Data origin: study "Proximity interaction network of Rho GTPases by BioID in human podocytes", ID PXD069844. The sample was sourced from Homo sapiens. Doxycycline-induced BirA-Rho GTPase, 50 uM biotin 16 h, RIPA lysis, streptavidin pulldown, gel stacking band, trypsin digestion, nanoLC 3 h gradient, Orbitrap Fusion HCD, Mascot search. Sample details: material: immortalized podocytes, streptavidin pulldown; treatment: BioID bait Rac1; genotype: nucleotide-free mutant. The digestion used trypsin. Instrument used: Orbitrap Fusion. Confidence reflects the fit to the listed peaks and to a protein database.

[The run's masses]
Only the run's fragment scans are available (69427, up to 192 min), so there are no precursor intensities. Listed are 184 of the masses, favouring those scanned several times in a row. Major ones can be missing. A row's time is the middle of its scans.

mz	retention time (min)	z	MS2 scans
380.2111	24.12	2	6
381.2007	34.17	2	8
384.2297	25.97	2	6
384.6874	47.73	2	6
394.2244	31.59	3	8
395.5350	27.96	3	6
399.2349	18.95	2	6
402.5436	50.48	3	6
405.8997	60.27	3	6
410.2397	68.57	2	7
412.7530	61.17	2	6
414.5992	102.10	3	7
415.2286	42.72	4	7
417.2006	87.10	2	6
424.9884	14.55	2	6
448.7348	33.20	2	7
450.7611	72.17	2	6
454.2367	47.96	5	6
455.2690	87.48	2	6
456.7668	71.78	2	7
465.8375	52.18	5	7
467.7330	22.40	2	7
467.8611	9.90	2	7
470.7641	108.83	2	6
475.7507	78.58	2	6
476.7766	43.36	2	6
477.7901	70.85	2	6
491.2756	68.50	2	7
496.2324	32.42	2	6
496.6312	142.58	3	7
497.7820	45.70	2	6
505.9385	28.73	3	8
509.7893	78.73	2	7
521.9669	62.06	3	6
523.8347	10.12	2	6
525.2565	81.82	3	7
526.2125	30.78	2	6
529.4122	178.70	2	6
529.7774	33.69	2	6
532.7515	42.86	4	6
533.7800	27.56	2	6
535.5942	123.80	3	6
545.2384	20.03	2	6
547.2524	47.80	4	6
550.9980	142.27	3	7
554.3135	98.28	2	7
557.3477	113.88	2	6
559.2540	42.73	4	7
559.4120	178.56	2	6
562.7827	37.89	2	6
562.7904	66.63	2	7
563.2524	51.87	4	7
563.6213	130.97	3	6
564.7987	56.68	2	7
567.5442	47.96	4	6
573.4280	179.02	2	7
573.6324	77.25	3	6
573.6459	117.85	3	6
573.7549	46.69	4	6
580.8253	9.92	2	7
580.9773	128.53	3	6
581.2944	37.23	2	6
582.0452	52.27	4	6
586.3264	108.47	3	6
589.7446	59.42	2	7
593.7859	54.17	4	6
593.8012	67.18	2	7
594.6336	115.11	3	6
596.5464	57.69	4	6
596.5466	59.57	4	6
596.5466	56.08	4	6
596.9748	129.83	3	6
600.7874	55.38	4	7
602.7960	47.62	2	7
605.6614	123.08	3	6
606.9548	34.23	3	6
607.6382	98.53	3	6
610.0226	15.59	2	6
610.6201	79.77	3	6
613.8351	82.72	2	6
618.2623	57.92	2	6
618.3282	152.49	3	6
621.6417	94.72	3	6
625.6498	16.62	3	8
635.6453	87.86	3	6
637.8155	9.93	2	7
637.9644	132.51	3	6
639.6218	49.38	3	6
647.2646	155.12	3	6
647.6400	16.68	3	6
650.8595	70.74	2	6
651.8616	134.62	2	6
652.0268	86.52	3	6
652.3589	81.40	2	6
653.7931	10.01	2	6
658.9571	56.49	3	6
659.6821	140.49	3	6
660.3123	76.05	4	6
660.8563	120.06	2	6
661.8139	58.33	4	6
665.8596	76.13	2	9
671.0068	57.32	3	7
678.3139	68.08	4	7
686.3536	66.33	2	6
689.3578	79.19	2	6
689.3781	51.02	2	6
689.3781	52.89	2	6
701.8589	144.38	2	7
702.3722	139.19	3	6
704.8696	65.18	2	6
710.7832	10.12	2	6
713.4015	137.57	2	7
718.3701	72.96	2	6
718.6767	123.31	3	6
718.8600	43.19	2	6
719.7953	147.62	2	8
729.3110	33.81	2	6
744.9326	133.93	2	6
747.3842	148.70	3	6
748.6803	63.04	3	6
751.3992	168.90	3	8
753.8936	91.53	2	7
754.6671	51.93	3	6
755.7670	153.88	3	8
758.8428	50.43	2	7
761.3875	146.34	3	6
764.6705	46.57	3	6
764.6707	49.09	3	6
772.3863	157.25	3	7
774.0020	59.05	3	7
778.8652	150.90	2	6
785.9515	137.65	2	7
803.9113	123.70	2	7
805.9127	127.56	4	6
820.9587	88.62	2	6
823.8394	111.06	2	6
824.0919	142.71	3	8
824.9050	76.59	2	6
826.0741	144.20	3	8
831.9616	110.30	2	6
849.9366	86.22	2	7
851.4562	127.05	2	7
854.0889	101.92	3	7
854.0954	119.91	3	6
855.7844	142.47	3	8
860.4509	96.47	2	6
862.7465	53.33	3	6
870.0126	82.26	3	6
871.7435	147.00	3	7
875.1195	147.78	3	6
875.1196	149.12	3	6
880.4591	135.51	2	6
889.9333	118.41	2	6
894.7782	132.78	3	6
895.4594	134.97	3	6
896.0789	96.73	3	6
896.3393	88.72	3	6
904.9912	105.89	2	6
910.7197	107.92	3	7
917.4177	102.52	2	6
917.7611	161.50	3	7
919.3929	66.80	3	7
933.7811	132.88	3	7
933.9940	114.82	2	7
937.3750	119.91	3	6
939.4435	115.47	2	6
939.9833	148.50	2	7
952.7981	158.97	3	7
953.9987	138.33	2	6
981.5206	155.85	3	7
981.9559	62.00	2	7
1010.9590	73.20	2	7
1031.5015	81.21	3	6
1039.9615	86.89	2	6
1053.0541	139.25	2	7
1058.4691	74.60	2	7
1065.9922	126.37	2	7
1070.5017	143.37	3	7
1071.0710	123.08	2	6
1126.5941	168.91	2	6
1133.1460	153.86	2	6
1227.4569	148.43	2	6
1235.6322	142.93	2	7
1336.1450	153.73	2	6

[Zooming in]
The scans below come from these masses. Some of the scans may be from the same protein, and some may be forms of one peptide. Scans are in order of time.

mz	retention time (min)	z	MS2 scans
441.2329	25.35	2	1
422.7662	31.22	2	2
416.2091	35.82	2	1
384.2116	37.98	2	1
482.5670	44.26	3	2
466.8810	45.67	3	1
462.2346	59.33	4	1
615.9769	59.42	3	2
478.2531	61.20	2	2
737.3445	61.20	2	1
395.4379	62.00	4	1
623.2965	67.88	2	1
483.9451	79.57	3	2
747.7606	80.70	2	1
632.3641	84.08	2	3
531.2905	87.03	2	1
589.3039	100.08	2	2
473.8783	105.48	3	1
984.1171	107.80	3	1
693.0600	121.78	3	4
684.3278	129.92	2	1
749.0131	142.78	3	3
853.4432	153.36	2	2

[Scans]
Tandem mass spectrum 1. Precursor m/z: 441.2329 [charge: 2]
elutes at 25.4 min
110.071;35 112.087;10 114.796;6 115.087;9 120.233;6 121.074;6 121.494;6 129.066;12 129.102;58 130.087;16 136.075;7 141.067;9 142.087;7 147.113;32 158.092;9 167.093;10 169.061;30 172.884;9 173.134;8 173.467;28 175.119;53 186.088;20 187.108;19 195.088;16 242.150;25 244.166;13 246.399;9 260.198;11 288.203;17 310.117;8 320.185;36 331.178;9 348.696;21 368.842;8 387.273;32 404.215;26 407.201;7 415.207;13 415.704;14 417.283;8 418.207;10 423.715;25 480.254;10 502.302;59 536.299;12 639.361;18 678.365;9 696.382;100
Best candidate: GQGHDVLR, high
Source protein: Docking protein 1 (DOK1, Q99704)
Identified fragments:
- 110.071: H immonium
- 112.087: R-NH3 immonium
- 158.092: a2
- 167.093: GH-CO internal
- 169.061: b2-NH3
- 175.119: y1
- 186.088: b2
- 195.088: GH internal
- 288.203: y2
- 310.117: GHD internal
- 320.185: y5(2+)
- 348.696: y6(2+)
- 387.273: y3
- 404.215: y7-NH3(2+)
- 502.302: y4
- 639.361: y5
- 678.365: y6-H2O
- 696.382: y6

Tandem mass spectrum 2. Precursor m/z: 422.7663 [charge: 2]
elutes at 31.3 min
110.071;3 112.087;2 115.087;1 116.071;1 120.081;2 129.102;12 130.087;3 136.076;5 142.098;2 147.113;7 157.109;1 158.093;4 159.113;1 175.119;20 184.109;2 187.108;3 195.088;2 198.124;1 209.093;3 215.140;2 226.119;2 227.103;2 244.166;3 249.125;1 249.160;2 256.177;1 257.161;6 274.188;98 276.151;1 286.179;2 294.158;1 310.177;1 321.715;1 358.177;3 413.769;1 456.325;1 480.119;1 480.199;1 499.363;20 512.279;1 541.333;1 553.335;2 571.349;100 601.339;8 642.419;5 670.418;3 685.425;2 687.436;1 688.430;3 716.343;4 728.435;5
Best candidate: ITIKDVR, low
Source protein: RING finger protein 17 (RNF17, Q9BXT8), if the peptide is right
Identified fragments:
- 112.087: R-NH3 immonium
- 157.109: y1-H2O
- 158.093: y1-NH3
- 175.119: y1
- 215.140: b2
- 256.177: y2-H2O
- 257.161: y2-NH3
- 274.188: y2
- 286.179: b5(2+)
- 413.769: precursor-H2O(2+)
- 456.325: b4
- 553.335: b5-H2O
- 571.349: b5
- 642.419: a6
- 670.418: b6

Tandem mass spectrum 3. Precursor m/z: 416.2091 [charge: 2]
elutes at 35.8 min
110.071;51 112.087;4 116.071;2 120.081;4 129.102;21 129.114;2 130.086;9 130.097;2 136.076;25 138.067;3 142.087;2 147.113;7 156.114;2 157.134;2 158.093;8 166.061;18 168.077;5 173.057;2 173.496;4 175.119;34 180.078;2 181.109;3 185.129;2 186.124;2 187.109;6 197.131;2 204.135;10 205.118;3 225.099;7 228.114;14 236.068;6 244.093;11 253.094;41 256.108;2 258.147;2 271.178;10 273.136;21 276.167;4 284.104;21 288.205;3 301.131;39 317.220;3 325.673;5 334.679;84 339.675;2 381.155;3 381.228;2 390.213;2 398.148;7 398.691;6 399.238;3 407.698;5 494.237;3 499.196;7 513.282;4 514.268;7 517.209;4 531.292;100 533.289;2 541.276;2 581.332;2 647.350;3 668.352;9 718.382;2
Best candidate: YHDGALR, fairly high
Source protein: Arpin (ARPIN, Q7Z6K5)
Identified fragments:
- 110.071: H immonium
- 112.087: R-NH3 immonium
- 129.114: R immonium
- 136.076: Y immonium
- 157.134: AL-CO internal
- 158.093: y1-NH3
- 173.057: DG internal
- 175.119: y1
- 185.129: AL internal
- 225.099: HD-CO internal
- 244.093: DGA internal
- 253.094: HD internal
- 271.178: y2-NH3
- 273.136: a2
- 288.205: y2
- 301.131: b2
- 325.673: y6-H2O(2+)
- 334.679: y6(2+)
- 381.155: HDGA internal
- 398.148: b3-H2O
- 399.238: y4-NH3
- 407.698: precursor-NH3(2+)
- 513.282: y5-H2O
- 514.268: y5-NH3
- 531.292: y5
- 668.352: y6

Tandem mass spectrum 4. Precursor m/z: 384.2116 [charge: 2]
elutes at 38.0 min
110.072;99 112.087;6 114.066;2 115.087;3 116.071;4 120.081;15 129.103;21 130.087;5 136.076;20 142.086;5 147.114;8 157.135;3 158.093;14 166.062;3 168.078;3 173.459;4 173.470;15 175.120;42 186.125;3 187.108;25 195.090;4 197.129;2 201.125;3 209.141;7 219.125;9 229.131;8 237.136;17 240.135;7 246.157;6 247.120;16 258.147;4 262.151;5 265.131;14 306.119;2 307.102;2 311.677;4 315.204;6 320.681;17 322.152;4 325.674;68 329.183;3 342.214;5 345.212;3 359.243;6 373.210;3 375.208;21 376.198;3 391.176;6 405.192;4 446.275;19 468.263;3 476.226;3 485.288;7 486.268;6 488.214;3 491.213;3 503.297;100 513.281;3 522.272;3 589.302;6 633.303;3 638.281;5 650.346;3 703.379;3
Best candidate: (+27.99)-VHGSLAR, fairly high
Source protein: Ubiquitin-like FUBI-ribosomal protein eS30 fusion protein (FAU, P62861)
Identified fragments:
- 110.072: H immonium
- 112.087: R-NH3 immonium
- 158.093: y1-NH3
- 175.120: y1
- 195.090: HG internal
- 201.125: SL internal
- 229.131: y2-NH3
- 237.136: a2
- 240.135: GSL-H2O internal
- 246.157: y2
- 247.120: b2-H2O
- 258.147: GSL internal
- 265.131: b2
- 311.677: y6-H2O(2+)
- 320.681: y6(2+)
- 322.152: b3
- 329.183: GSLA internal
- 342.214: y3-NH3
- 359.243: y3
- 375.208: precursor-H2O(2+)
- 391.176: b4-H2O
- 446.275: y4
- 485.288: y5-H2O
- 486.268: y5-NH3
- 503.297: y5
- 522.272: b5

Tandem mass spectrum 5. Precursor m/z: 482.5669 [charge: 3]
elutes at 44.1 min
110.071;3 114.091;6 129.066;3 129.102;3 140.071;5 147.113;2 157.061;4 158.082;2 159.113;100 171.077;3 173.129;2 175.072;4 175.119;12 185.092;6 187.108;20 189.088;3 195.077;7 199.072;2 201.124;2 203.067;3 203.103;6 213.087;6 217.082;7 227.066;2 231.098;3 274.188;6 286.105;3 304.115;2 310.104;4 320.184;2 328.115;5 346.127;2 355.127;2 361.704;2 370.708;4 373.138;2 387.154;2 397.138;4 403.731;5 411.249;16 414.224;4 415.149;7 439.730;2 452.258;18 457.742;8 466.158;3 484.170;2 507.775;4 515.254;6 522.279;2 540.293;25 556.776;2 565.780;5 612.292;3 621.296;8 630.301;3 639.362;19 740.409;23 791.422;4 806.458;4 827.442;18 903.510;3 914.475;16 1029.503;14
Best candidate: SVETDSSTVEHVR, high
Source protein: Cytoplasmic FMR1-interacting protein 2 (CYFIP2, Q96F07)
Identified fragments:
- 110.071: H immonium
- 157.061: SS-H2O internal
- 159.113: a2
- 171.077: ST-H2O internal
- 173.129: TV-CO internal
- 175.072: SS internal
- 175.119: y1
- 187.108: b2
- 189.088: ST internal
- 199.072: TD-H2O internal
- 201.124: TV internal
- 203.067: DS internal
- 203.103: ET-CO internal
- 213.087: ET-H2O internal
- 217.082: TD internal
- 231.098: ET internal
- 274.188: y2
- 286.105: TDS-H2O internal
- 304.115: TDS internal
- 320.184: y5(2+)
- 328.115: ETD-H2O internal
- 346.127: ETD internal
- 361.704: y6-H2O(2+)
- 370.708: y6(2+)
- 411.249: y3
- 414.224: y7(2+)
- 457.742: y8(2+)
- 515.254: y9(2+)
- 522.279: y4-H2O
- 540.293: y4
- 556.776: y10-H2O(2+)
- 565.780: y10(2+)
- 621.296: y11-H2O(2+)
- 630.301: y11(2+)
- 639.362: y5
- 740.409: y6
- 827.442: y7
- 914.475: y8
- 1029.503: y9

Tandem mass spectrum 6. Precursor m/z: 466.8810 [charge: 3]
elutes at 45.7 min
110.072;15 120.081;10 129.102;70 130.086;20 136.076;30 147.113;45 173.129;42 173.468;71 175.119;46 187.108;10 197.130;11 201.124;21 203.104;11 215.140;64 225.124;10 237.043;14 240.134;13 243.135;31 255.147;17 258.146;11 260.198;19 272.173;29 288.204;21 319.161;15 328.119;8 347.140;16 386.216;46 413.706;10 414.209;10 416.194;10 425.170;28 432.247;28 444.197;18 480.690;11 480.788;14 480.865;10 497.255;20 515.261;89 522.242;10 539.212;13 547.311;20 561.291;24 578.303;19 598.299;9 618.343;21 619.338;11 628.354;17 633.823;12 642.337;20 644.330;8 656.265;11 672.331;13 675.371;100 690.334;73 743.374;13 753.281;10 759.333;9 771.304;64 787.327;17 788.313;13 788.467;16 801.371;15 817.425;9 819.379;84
Best candidate: KGC(+58.01)PPDDIENPR, high
Source protein: Integrin beta-1 (ITGB1, P05556)
Identified fragments:
- 175.119: y1
- 255.147: y2-NH3
- 272.173: y2
- 347.140: b3
- 386.216: y3
- 425.170: PPDD internal
- 444.197: b4
- 497.255: y4-H2O
- 515.261: y4
- 743.374: y6
- 771.304: b7

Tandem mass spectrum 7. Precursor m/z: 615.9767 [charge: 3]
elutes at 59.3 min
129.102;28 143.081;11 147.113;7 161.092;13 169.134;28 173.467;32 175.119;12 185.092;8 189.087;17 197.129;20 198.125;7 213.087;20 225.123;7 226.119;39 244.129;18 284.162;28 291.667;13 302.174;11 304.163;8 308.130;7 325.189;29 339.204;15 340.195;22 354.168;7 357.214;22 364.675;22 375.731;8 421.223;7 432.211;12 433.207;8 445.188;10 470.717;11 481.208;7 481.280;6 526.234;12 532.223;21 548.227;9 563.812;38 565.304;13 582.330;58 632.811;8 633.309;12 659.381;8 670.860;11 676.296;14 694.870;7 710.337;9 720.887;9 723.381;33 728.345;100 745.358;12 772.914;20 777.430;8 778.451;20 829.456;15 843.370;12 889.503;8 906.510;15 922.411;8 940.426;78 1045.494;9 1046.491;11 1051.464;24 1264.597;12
Best candidate: DKLPQPVQPDPVSHC(+58.01)K, high
Source protein: Integrin beta-1 (ITGB1, P05556)
Identified fragments:
- 129.102: y1-H2O
- 147.113: y1
- 169.134: PV-CO internal
- 185.092: PD-CO internal
- 197.129: PV internal
- 213.087: PD internal
- 226.119: b2-H2O
- 244.129: b2
- 284.162: PVS internal
- 291.667: b5(2+)
- 308.130: y2
- 325.189: QPV internal
- 339.204: b3-H2O
- 340.195: b6(2+)
- 357.214: b3
- 364.675: y6(2+)
- 421.223: PVSH internal
- 445.188: y3
- 470.717: y8(2+)
- 526.234: y9-NH3(2+)
- 532.223: y4
- 565.304: b5-NH3
- 582.330: b5
- 632.811: y11(2+)
- 710.337: y6-H2O
- 728.345: y6
- 745.358: y13(2+)
- 778.451: b7
- 843.370: y7
- 906.510: b8
- 922.411: y8-H2O
- 940.426: y8
- 1051.464: y9-NH3
- 1264.597: y11

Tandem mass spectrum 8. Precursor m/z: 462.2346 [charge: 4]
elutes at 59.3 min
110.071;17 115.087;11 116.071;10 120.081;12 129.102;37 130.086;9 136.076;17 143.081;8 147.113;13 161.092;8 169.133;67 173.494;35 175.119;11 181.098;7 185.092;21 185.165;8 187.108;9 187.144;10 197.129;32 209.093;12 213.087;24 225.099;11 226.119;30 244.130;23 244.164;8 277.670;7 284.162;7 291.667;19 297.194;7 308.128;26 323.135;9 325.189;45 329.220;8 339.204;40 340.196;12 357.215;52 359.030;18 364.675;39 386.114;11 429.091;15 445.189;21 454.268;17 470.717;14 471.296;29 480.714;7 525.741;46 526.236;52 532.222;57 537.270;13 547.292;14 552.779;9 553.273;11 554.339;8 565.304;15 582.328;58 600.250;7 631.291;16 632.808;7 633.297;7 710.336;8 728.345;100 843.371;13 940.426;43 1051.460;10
Same neutral mass as scan 7, at another charge and at about the same time. The peaks in common include that scan's y3, y4, y6, y6(2+), y7, y8, y8(2+) and y11(2+).
Best candidate: DKLPQPVQPDPVSHC(+58.01)K, high
Source protein: Integrin beta-1 (ITGB1, P05556)
Identified fragments:
- 110.071: H immonium
- 129.102: y1-H2O
- 130.086: y1-NH3
- 147.113: y1
- 169.133: PV-CO internal
- 185.092: PD-CO internal
- 187.108: VS internal
- 197.129: PV internal
- 213.087: PD internal
- 225.099: SH internal
- 226.119: b2-H2O
- 244.130: b2
- 284.162: PVS internal
- 291.667: b5(2+)
- 308.128: y2
- 325.189: QPV internal
- 329.220: a3
- 339.204: b3-H2O
- 340.196: b6(2+)
- 357.215: b3
- 364.675: y6(2+)
- 386.114: SHC(+58.01) internal
- 445.189: y3
- 454.268: b4
- 470.717: y8(2+)
- 525.741: y9-H2O(2+)
- 526.236: y9-NH3(2+)
- 532.222: y4
- 537.270: PVQPD internal
- 565.304: b5-NH3
- 582.328: b5
- 631.291: y5
- 632.808: y11(2+)
- 710.336: y6-H2O
- 728.345: y6
- 843.371: y7
- 940.426: y8
- 1051.460: y9-NH3

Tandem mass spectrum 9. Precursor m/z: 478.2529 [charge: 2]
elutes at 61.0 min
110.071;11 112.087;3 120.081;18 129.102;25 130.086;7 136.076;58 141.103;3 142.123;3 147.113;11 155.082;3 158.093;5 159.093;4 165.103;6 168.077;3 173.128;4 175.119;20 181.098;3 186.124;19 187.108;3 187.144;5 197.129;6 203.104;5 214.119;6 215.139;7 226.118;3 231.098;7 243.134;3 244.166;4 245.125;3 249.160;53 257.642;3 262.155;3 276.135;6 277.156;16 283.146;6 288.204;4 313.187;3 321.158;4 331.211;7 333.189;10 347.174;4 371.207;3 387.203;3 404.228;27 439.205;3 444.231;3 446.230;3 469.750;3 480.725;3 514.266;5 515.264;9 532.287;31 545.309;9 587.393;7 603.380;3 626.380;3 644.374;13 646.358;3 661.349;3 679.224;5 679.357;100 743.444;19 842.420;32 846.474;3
Best candidate: IYFQAASR, high
Source protein: Receptor-type tyrosine-protein phosphatase mu (PTPRM, P28827)
Identified fragments:
- 112.087: R-NH3 immonium
- 120.081: F immonium
- 136.076: Y immonium
- 158.093: y1-NH3
- 175.119: y1
- 245.125: y2-NH3
- 249.160: a2
- 257.642: y5-H2O(2+)
- 262.155: y2
- 276.135: FQ internal
- 277.156: b2
- 333.189: y3
- 347.174: FQA internal
- 387.203: y4-NH3
- 404.228: y4
- 515.264: y5-NH3
- 532.287: y5
- 661.349: y6-H2O
- 679.357: y6
- 842.420: y7

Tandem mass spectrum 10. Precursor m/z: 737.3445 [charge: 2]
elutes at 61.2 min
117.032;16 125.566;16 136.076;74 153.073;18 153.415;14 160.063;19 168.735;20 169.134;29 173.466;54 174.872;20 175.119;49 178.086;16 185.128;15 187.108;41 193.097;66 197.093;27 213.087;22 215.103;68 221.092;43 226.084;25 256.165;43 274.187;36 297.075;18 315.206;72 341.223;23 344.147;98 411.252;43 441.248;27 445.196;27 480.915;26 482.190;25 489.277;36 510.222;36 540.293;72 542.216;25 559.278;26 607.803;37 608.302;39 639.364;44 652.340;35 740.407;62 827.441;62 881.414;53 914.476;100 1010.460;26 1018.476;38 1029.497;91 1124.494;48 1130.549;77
Relative to scan 5, this peptide measures about 28.00 Da heavier. Recurring here: that scan's y2, y3, y4, y5, y6, y7, y8 and y9. Moved by the same mass: that scan's b2 to 215.103.
Best candidate: (+27.99)-SVETDSSTVEHVR, fairly high
Source protein: Cytoplasmic FMR1-interacting protein 2 (CYFIP2, Q96F07)
Identified fragments:
- 175.119: y1
- 187.108: a2
- 197.093: b2-H2O
- 215.103: b2
- 274.187: y2
- 344.147: b3
- 411.252: y3
- 445.196: b4
- 540.293: y4
- 542.216: b5-H2O
- 639.364: y5
- 740.407: y6
- 827.441: y7
- 914.476: y8
- 1029.497: y9
- 1130.549: y10

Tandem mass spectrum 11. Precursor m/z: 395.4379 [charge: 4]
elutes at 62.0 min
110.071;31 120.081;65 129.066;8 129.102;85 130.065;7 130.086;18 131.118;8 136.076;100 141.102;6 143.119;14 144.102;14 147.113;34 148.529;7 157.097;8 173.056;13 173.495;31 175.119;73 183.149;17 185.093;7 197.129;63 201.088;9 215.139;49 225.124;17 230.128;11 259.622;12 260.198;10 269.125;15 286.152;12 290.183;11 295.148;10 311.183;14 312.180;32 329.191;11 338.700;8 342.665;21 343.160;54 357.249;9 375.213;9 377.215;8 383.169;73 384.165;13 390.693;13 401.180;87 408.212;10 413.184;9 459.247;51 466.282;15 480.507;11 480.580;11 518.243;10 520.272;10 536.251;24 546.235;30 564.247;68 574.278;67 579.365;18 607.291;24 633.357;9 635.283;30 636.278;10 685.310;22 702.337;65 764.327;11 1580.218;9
Best candidate: ERDYAEIQDFHR, high
Source protein: Partitioning defective 3 homolog (PARD3, Q8TEW0)
Identified fragments:
- 110.071: H immonium
- 120.081: F immonium
- 136.076: Y immonium
- 175.119: y1
- 201.088: AE internal
- 230.128: y3(2+)
- 269.125: b2-NH3
- 286.152: b2
- 312.180: y2
- 342.665: y5-H2O(2+)
- 343.160: y5-NH3(2+)
- 383.169: b3-H2O
- 401.180: b3
- 408.212: y6(2+)
- 459.247: y3
- 536.251: a4
- 546.235: b4-H2O
- 564.247: b4
- 574.278: y4
- 607.291: a5
- 635.283: b5
- 685.310: y5-NH3
- 702.337: y5
- 764.327: b6

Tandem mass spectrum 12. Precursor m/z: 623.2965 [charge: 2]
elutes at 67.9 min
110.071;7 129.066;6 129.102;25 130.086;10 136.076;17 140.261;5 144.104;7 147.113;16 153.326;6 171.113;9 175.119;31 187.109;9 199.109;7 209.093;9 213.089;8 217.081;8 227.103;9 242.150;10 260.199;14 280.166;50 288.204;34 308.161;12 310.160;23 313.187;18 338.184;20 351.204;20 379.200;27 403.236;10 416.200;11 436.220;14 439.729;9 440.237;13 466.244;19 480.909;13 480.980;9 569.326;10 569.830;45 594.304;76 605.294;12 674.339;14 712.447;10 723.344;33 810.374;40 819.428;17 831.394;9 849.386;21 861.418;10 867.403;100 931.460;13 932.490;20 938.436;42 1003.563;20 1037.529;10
Best candidate: (-17.03)-QPVAGSEGAQYR, high
Source protein: Testin (TES, Q9UGI8)
Identified fragments:
- 129.066: AG internal
- 136.076: Y immonium
- 171.113: VA internal
- 175.119: y1
- 209.093: b2
- 217.081: SE internal
- 280.166: a3
- 308.161: b3
- 338.184: y2
- 351.204: a4
- 379.200: b4
- 436.220: b5
- 466.244: y3
- 594.304: y5
- 723.344: y6
- 810.374: y7
- 849.386: y8-H2O
- 867.403: y8
- 938.436: y9

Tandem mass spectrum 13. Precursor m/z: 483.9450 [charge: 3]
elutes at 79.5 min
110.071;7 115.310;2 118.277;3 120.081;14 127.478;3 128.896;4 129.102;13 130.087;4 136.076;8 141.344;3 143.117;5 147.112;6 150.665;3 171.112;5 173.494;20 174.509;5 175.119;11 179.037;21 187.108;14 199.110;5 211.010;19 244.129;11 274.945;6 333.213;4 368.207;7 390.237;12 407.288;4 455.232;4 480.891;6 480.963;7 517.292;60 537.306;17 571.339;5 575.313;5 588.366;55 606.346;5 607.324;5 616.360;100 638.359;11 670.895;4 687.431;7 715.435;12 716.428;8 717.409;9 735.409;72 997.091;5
Best candidate: RFVNVVPTFGK(+58.01)K, medium
Source protein: Ubiquitin-like FUBI-ribosomal protein eS30 fusion protein (FAU, P62861), if the peptide is right
Identified fragments:
- 120.081: F immonium
- 129.102: y1-H2O
- 130.087: y1-NH3
- 147.112: y1
- 171.112: PT-CO internal
- 187.108: y3-NH3(2+)
- 199.110: PT internal
- 244.129: GK(+58.01) internal
- 333.213: y2
- 368.207: y6(2+)
- 390.237: y3
- 517.292: b4
- 537.306: y4
- 588.366: a5
- 616.360: b5
- 638.359: y5
- 687.431: a6
- 715.435: b6
- 735.409: y6

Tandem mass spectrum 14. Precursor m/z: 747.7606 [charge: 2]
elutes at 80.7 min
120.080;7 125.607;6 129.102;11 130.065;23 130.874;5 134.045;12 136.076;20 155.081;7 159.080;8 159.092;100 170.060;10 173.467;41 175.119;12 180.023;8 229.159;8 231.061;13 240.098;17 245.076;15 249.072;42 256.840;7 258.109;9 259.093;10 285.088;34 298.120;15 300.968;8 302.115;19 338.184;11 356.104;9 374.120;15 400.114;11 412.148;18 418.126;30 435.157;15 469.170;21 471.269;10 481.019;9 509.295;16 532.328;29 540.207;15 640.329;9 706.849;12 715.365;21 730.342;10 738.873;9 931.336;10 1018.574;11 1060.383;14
Best candidate: EQGDGAEDEEWDD, fairly high
Source protein: Arpin (ARPIN, Q7Z6K5)
Identified fragments:
- 134.045: y1
- 159.092: W immonium
- 231.061: y2-H2O
- 240.098: b2-H2O
- 249.072: y2
- 258.109: b2
- 374.120: EDE internal
- 412.148: b4-H2O
- 435.157: y3
- 469.170: b5-H2O
- 540.207: b6-H2O
- 931.336: b9
- 1060.383: b10

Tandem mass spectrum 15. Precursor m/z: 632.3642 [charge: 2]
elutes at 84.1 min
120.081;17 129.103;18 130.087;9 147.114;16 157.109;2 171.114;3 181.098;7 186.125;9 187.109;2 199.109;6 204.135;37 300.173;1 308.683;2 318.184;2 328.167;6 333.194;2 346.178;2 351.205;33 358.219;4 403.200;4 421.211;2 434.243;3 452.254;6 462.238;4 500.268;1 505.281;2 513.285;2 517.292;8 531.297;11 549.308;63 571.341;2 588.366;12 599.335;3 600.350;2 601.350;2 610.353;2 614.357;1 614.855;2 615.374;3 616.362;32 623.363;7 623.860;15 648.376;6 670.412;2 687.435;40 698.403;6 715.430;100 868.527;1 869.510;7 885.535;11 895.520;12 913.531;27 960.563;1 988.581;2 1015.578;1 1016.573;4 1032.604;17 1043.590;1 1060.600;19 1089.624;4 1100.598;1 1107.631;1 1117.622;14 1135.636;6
Best candidate: RFVNVVPTFGK, high
Source protein: Ubiquitin-like FUBI-ribosomal protein eS30 fusion protein (FAU, P62861)
Identified fragments:
- 120.081: F immonium
- 129.103: y1-H2O
- 130.087: y1-NH3
- 147.114: y1
- 171.114: PT-CO internal
- 181.098: PT-H2O internal
- 186.125: y2-H2O
- 187.109: y2-NH3
- 199.109: PT internal
- 204.135: y2
- 300.173: b5-NH3(2+)
- 308.683: b5(2+)
- 328.167: PTF-H2O internal
- 333.194: y3-H2O
- 346.178: PTF internal
- 351.205: y3
- 358.219: b6(2+)
- 403.200: PTFG internal
- 434.243: y4-H2O
- 452.254: y4
- 500.268: b4-NH3
- 517.292: b4
- 531.297: y5-H2O
- 549.308: y5
- 588.366: a5
- 599.335: b5-NH3
- 616.362: b5
- 623.363: precursor-H2O(2+)
- 623.860: precursor-NH3(2+)
- 648.376: y6
- 687.435: a6
- 698.403: b6-NH3
- 715.430: b6
- 885.535: a8
- 895.520: b8-H2O
- 913.531: b8
- 960.563: y9
- 1032.604: a9
- 1060.600: b9
- 1089.624: y10-H2O
- 1100.598: b10-NH3
- 1107.631: y10
- 1117.622: b10

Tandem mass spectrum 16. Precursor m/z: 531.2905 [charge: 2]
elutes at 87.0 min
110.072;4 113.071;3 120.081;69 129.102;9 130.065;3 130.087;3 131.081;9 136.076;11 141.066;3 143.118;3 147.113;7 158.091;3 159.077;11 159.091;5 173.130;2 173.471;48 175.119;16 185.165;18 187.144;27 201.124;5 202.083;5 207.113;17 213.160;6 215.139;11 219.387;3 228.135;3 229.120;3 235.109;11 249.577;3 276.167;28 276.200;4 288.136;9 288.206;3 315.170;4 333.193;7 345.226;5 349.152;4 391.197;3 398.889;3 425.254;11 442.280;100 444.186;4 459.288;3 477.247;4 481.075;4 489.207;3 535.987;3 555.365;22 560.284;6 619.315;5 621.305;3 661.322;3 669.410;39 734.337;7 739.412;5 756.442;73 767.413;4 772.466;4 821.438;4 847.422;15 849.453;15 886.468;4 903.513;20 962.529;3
Best candidate: ASFSNLPGLR, high
Source protein: G-protein-signaling modulator 2 (GPSM2, P81274)
Identified fragments:
- 120.081: F immonium
- 131.081: a2
- 141.066: b2-H2O
- 158.091: y1-NH3
- 159.077: b2
- 175.119: y1
- 202.083: SN internal
- 207.113: SF-CO internal
- 228.135: NL internal
- 235.109: SF internal
- 288.136: b3-H2O
- 288.206: y2
- 315.170: SNL internal
- 345.226: y3
- 349.152: FSN internal
- 425.254: y4-NH3
- 442.280: y4
- 489.207: b5-H2O
- 555.365: y5
- 669.410: y6
- 739.412: y7-NH3
- 756.442: y7
- 903.513: y8

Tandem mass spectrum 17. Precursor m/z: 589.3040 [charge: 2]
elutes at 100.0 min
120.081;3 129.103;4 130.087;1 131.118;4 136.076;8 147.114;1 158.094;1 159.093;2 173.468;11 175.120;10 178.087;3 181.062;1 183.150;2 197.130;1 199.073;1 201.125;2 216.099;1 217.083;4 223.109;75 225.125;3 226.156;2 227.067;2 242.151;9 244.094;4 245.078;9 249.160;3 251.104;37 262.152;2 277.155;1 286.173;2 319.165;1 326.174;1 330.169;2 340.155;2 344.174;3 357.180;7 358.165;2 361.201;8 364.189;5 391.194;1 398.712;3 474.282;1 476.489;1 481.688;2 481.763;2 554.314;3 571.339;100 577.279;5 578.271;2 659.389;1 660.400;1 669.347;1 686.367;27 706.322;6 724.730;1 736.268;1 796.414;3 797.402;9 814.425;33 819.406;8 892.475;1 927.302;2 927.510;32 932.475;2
Best candidate: SYLQDPIWR, high
Source protein: Cytoplasmic FMR1-interacting protein 2 (CYFIP2, Q96F07)
Identified fragments:
- 136.076: Y immonium
- 158.094: y1-NH3
- 159.093: W immonium
- 175.120: y1
- 216.099: QD-CO internal
- 223.109: a2
- 242.151: LQ internal
- 244.094: QD internal
- 249.160: YL-CO internal
- 251.104: b2
- 277.155: YL internal
- 286.173: y4(2+)
- 326.174: DPI internal
- 344.174: y2-NH3
- 357.180: LQD internal
- 361.201: y2
- 364.189: b3
- 398.712: y6-H2O(2+)
- 474.282: y3
- 554.314: y4-NH3
- 571.339: y4
- 669.347: y5-NH3
- 686.367: y5
- 796.414: y6-H2O
- 797.402: y6-NH3
- 814.425: y6
- 927.510: y7
Probably co-isolated: DEILEWESR [z=2] - b2 245.078, y2 262.152, b3 358.165, y3 391.194, y4 577.279, y5 706.322, y6 819.406

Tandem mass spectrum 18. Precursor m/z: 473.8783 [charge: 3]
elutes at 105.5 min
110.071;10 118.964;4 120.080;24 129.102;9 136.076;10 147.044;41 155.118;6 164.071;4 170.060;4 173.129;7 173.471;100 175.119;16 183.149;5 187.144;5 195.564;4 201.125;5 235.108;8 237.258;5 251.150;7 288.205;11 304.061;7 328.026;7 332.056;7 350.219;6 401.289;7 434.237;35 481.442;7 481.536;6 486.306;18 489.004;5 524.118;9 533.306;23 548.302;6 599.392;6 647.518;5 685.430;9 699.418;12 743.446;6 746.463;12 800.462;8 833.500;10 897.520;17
Best candidate: none found

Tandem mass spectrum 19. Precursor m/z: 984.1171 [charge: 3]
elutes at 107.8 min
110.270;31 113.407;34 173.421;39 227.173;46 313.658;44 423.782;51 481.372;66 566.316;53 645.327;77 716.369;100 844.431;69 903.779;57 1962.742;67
Best candidate: IAPC(+58.01)PSQDSLYSDPLDSTSAQAGEGVQR, low
Source protein: Docking protein 1 (DOK1, Q99704), if the peptide is right
Identified fragments:
- 645.327: y6
- 716.369: y7
- 844.431: y8

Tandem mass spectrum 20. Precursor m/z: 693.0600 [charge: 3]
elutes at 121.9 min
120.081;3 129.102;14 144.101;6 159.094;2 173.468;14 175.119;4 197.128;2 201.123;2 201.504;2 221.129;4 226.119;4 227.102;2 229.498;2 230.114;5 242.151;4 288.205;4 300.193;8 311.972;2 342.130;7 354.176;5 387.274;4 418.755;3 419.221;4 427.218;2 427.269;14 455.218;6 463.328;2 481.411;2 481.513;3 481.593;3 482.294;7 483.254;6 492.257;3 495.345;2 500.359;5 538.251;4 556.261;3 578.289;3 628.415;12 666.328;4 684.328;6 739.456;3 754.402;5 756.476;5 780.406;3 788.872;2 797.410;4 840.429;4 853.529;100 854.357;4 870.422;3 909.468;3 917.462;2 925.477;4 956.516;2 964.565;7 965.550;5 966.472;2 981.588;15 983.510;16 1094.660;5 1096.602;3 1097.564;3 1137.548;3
Best candidate: LK(+58.01)PEDITQIQPQQLVLR, medium
Source protein: Integrin beta-1 (ITGB1, P05556), if the peptide is right
Identified fragments:
- 175.119: y1
- 226.119: QP internal
- 227.102: PE internal
- 230.114: TQ internal
- 242.151: QI internal
- 288.205: y2
- 300.193: b2
- 342.130: PED internal
- 354.176: QPQ internal
- 387.274: y3
- 418.755: y7-NH3(2+)
- 419.221: b7-H2O(2+)
- 427.269: y7(2+)
- 455.218: PEDI internal
- 483.254: b8-H2O(2+)
- 492.257: b8(2+)
- 500.359: y4
- 556.261: PEDIT internal
- 628.415: y5
- 684.328: PEDITQ internal
- 739.456: y6-NH3
- 754.402: b6
- 756.476: y6
- 780.406: b13-H2O(2+)
- 853.529: y7
- 964.565: y8-NH3
- 981.588: y8
- 983.510: b8
- 1096.602: b9

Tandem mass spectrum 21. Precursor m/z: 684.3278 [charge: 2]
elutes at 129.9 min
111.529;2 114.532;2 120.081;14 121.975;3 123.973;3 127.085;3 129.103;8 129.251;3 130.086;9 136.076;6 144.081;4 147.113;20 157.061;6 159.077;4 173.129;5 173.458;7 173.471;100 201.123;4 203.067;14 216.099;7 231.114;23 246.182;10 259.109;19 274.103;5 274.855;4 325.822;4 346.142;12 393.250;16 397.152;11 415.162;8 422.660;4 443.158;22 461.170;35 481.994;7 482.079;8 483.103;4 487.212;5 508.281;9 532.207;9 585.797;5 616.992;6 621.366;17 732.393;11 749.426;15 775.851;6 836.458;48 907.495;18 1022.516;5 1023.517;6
Best candidate: (-17.03)-QFSDASQLDFVK, high
Source protein: Partitioning defective 3 homolog (PARD3, Q8TEW0)
Identified fragments:
- 120.081: F immonium
- 129.103: y1-H2O
- 130.086: y1-NH3
- 147.113: y1
- 159.077: AS internal
- 203.067: SD internal
- 216.099: SQ internal
- 231.114: a2
- 246.182: y2
- 259.109: b2
- 274.103: SDA internal
- 346.142: b3
- 393.250: y3
- 443.158: b4-H2O
- 461.170: b4
- 508.281: y4
- 532.207: b5
- 621.366: y5
- 732.393: y6-NH3
- 749.426: y6
- 836.458: y7
- 907.495: y8
- 1022.516: y9
- 1023.517: y9 iso1

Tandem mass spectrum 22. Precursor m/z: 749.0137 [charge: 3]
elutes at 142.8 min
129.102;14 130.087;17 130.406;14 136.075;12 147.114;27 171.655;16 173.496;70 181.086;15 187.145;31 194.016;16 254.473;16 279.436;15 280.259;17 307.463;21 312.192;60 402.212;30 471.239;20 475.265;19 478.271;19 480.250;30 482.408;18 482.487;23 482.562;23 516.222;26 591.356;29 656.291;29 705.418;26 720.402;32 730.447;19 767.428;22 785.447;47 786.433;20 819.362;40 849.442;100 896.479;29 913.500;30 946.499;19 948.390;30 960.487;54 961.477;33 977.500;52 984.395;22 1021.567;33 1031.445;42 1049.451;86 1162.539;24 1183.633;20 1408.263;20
Best candidate: none found

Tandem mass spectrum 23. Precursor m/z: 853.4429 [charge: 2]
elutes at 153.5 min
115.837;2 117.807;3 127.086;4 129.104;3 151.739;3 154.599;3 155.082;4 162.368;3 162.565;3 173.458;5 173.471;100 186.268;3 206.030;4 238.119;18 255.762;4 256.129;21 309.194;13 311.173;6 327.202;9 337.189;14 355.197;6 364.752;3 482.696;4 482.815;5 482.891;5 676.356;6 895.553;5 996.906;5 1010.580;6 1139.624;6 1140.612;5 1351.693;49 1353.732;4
Best candidate: GPTVPDEDFFSLILR, fairly high
Source protein: G-protein-signaling modulator 2 (GPSM2, P81274)
Identified fragments:
- 127.086: a2
- 155.082: b2
- 238.119: b3-H2O
- 256.129: b3
- 337.189: b4-H2O
- 355.197: b4
- 676.356: y11(2+)
- 895.553: y7
- 1010.580: y8
- 1139.624: y9
- 1351.693: y11

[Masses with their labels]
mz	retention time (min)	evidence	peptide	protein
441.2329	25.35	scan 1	GQGHDVLR	DOK1
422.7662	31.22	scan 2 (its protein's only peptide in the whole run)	ITIKDVR (uncertain)	RNF17, if the peptide is right (rests on one peptide)
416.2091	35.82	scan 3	YHDGALR	ARPIN
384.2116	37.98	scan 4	(+27.99)-VHGSLAR	FAU
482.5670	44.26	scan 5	SVETDSSTVEHVR	CYFIP2
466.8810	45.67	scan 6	KGC(+58.01)PPDDIENPR	ITGB1
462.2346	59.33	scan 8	DKLPQPVQPDPVSHC(+58.01)K	ITGB1
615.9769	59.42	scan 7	DKLPQPVQPDPVSHC(+58.01)K	ITGB1
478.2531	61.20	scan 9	IYFQAASR	PTPRM
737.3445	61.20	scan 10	(+27.99)-SVETDSSTVEHVR	CYFIP2
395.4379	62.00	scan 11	ERDYAEIQDFHR	PARD3
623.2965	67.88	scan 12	(-17.03)-QPVAGSEGAQYR	TES
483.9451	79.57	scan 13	RFVNVVPTFGK(+58.01)K (uncertain)	FAU, if the peptide is right
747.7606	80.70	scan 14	EQGDGAEDEEWDD	ARPIN
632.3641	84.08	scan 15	RFVNVVPTFGK	FAU
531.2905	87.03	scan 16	ASFSNLPGLR	GPSM2
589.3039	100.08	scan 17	SYLQDPIWR	CYFIP2
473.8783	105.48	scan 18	unknown	-
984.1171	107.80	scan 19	IAPC(+58.01)PSQDSLYSDPLDSTSAQAGEGVQR (uncertain)	DOK1, if the peptide is right
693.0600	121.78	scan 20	LK(+58.01)PEDITQIQPQQLVLR (uncertain)	ITGB1, if the peptide is right
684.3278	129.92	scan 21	(-17.03)-QFSDASQLDFVK	PARD3
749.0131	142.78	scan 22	unknown	-
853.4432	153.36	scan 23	GPTVPDEDFFSLILR	GPSM2

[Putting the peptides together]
- Scans 3 and 14: 2 peptides of Arpin (ARPIN, Q7Z6K5). These scans cover residues 5-11 and 214-226 of its 226 residues.
- Scans 4 and 15: 2 peptides of Ubiquitin-like FUBI-ribosomal protein eS30 fusion protein (FAU, P62861). These scans cover residues 76-82 and 115-125 of its 133 residues. Scan 13 may belong here too.
- Scans 5, 10 and 17: 2 peptides of Cytoplasmic FMR1-interacting protein 2 (CYFIP2, Q96F07). These scans cover residues 1126-1134 and 1252-1264 of its 1278 residues.
- Scans 6, 7 and 8: 2 peptides of Integrin beta-1 (ITGB1, P05556). These scans cover residues 73-84 and 677-692 of its 798 residues. Scan 20 may belong here too.
- Scans 11 and 21: 2 peptides of Partitioning defective 3 homolog (PARD3, Q8TEW0). These scans cover residues 835-846 and 1077-1088 of its 1356 residues.
- Scans 16 and 23: 2 peptides of G-protein-signaling modulator 2 (GPSM2, P81274). These scans cover residues 564-573 and 623-637 of its 684 residues.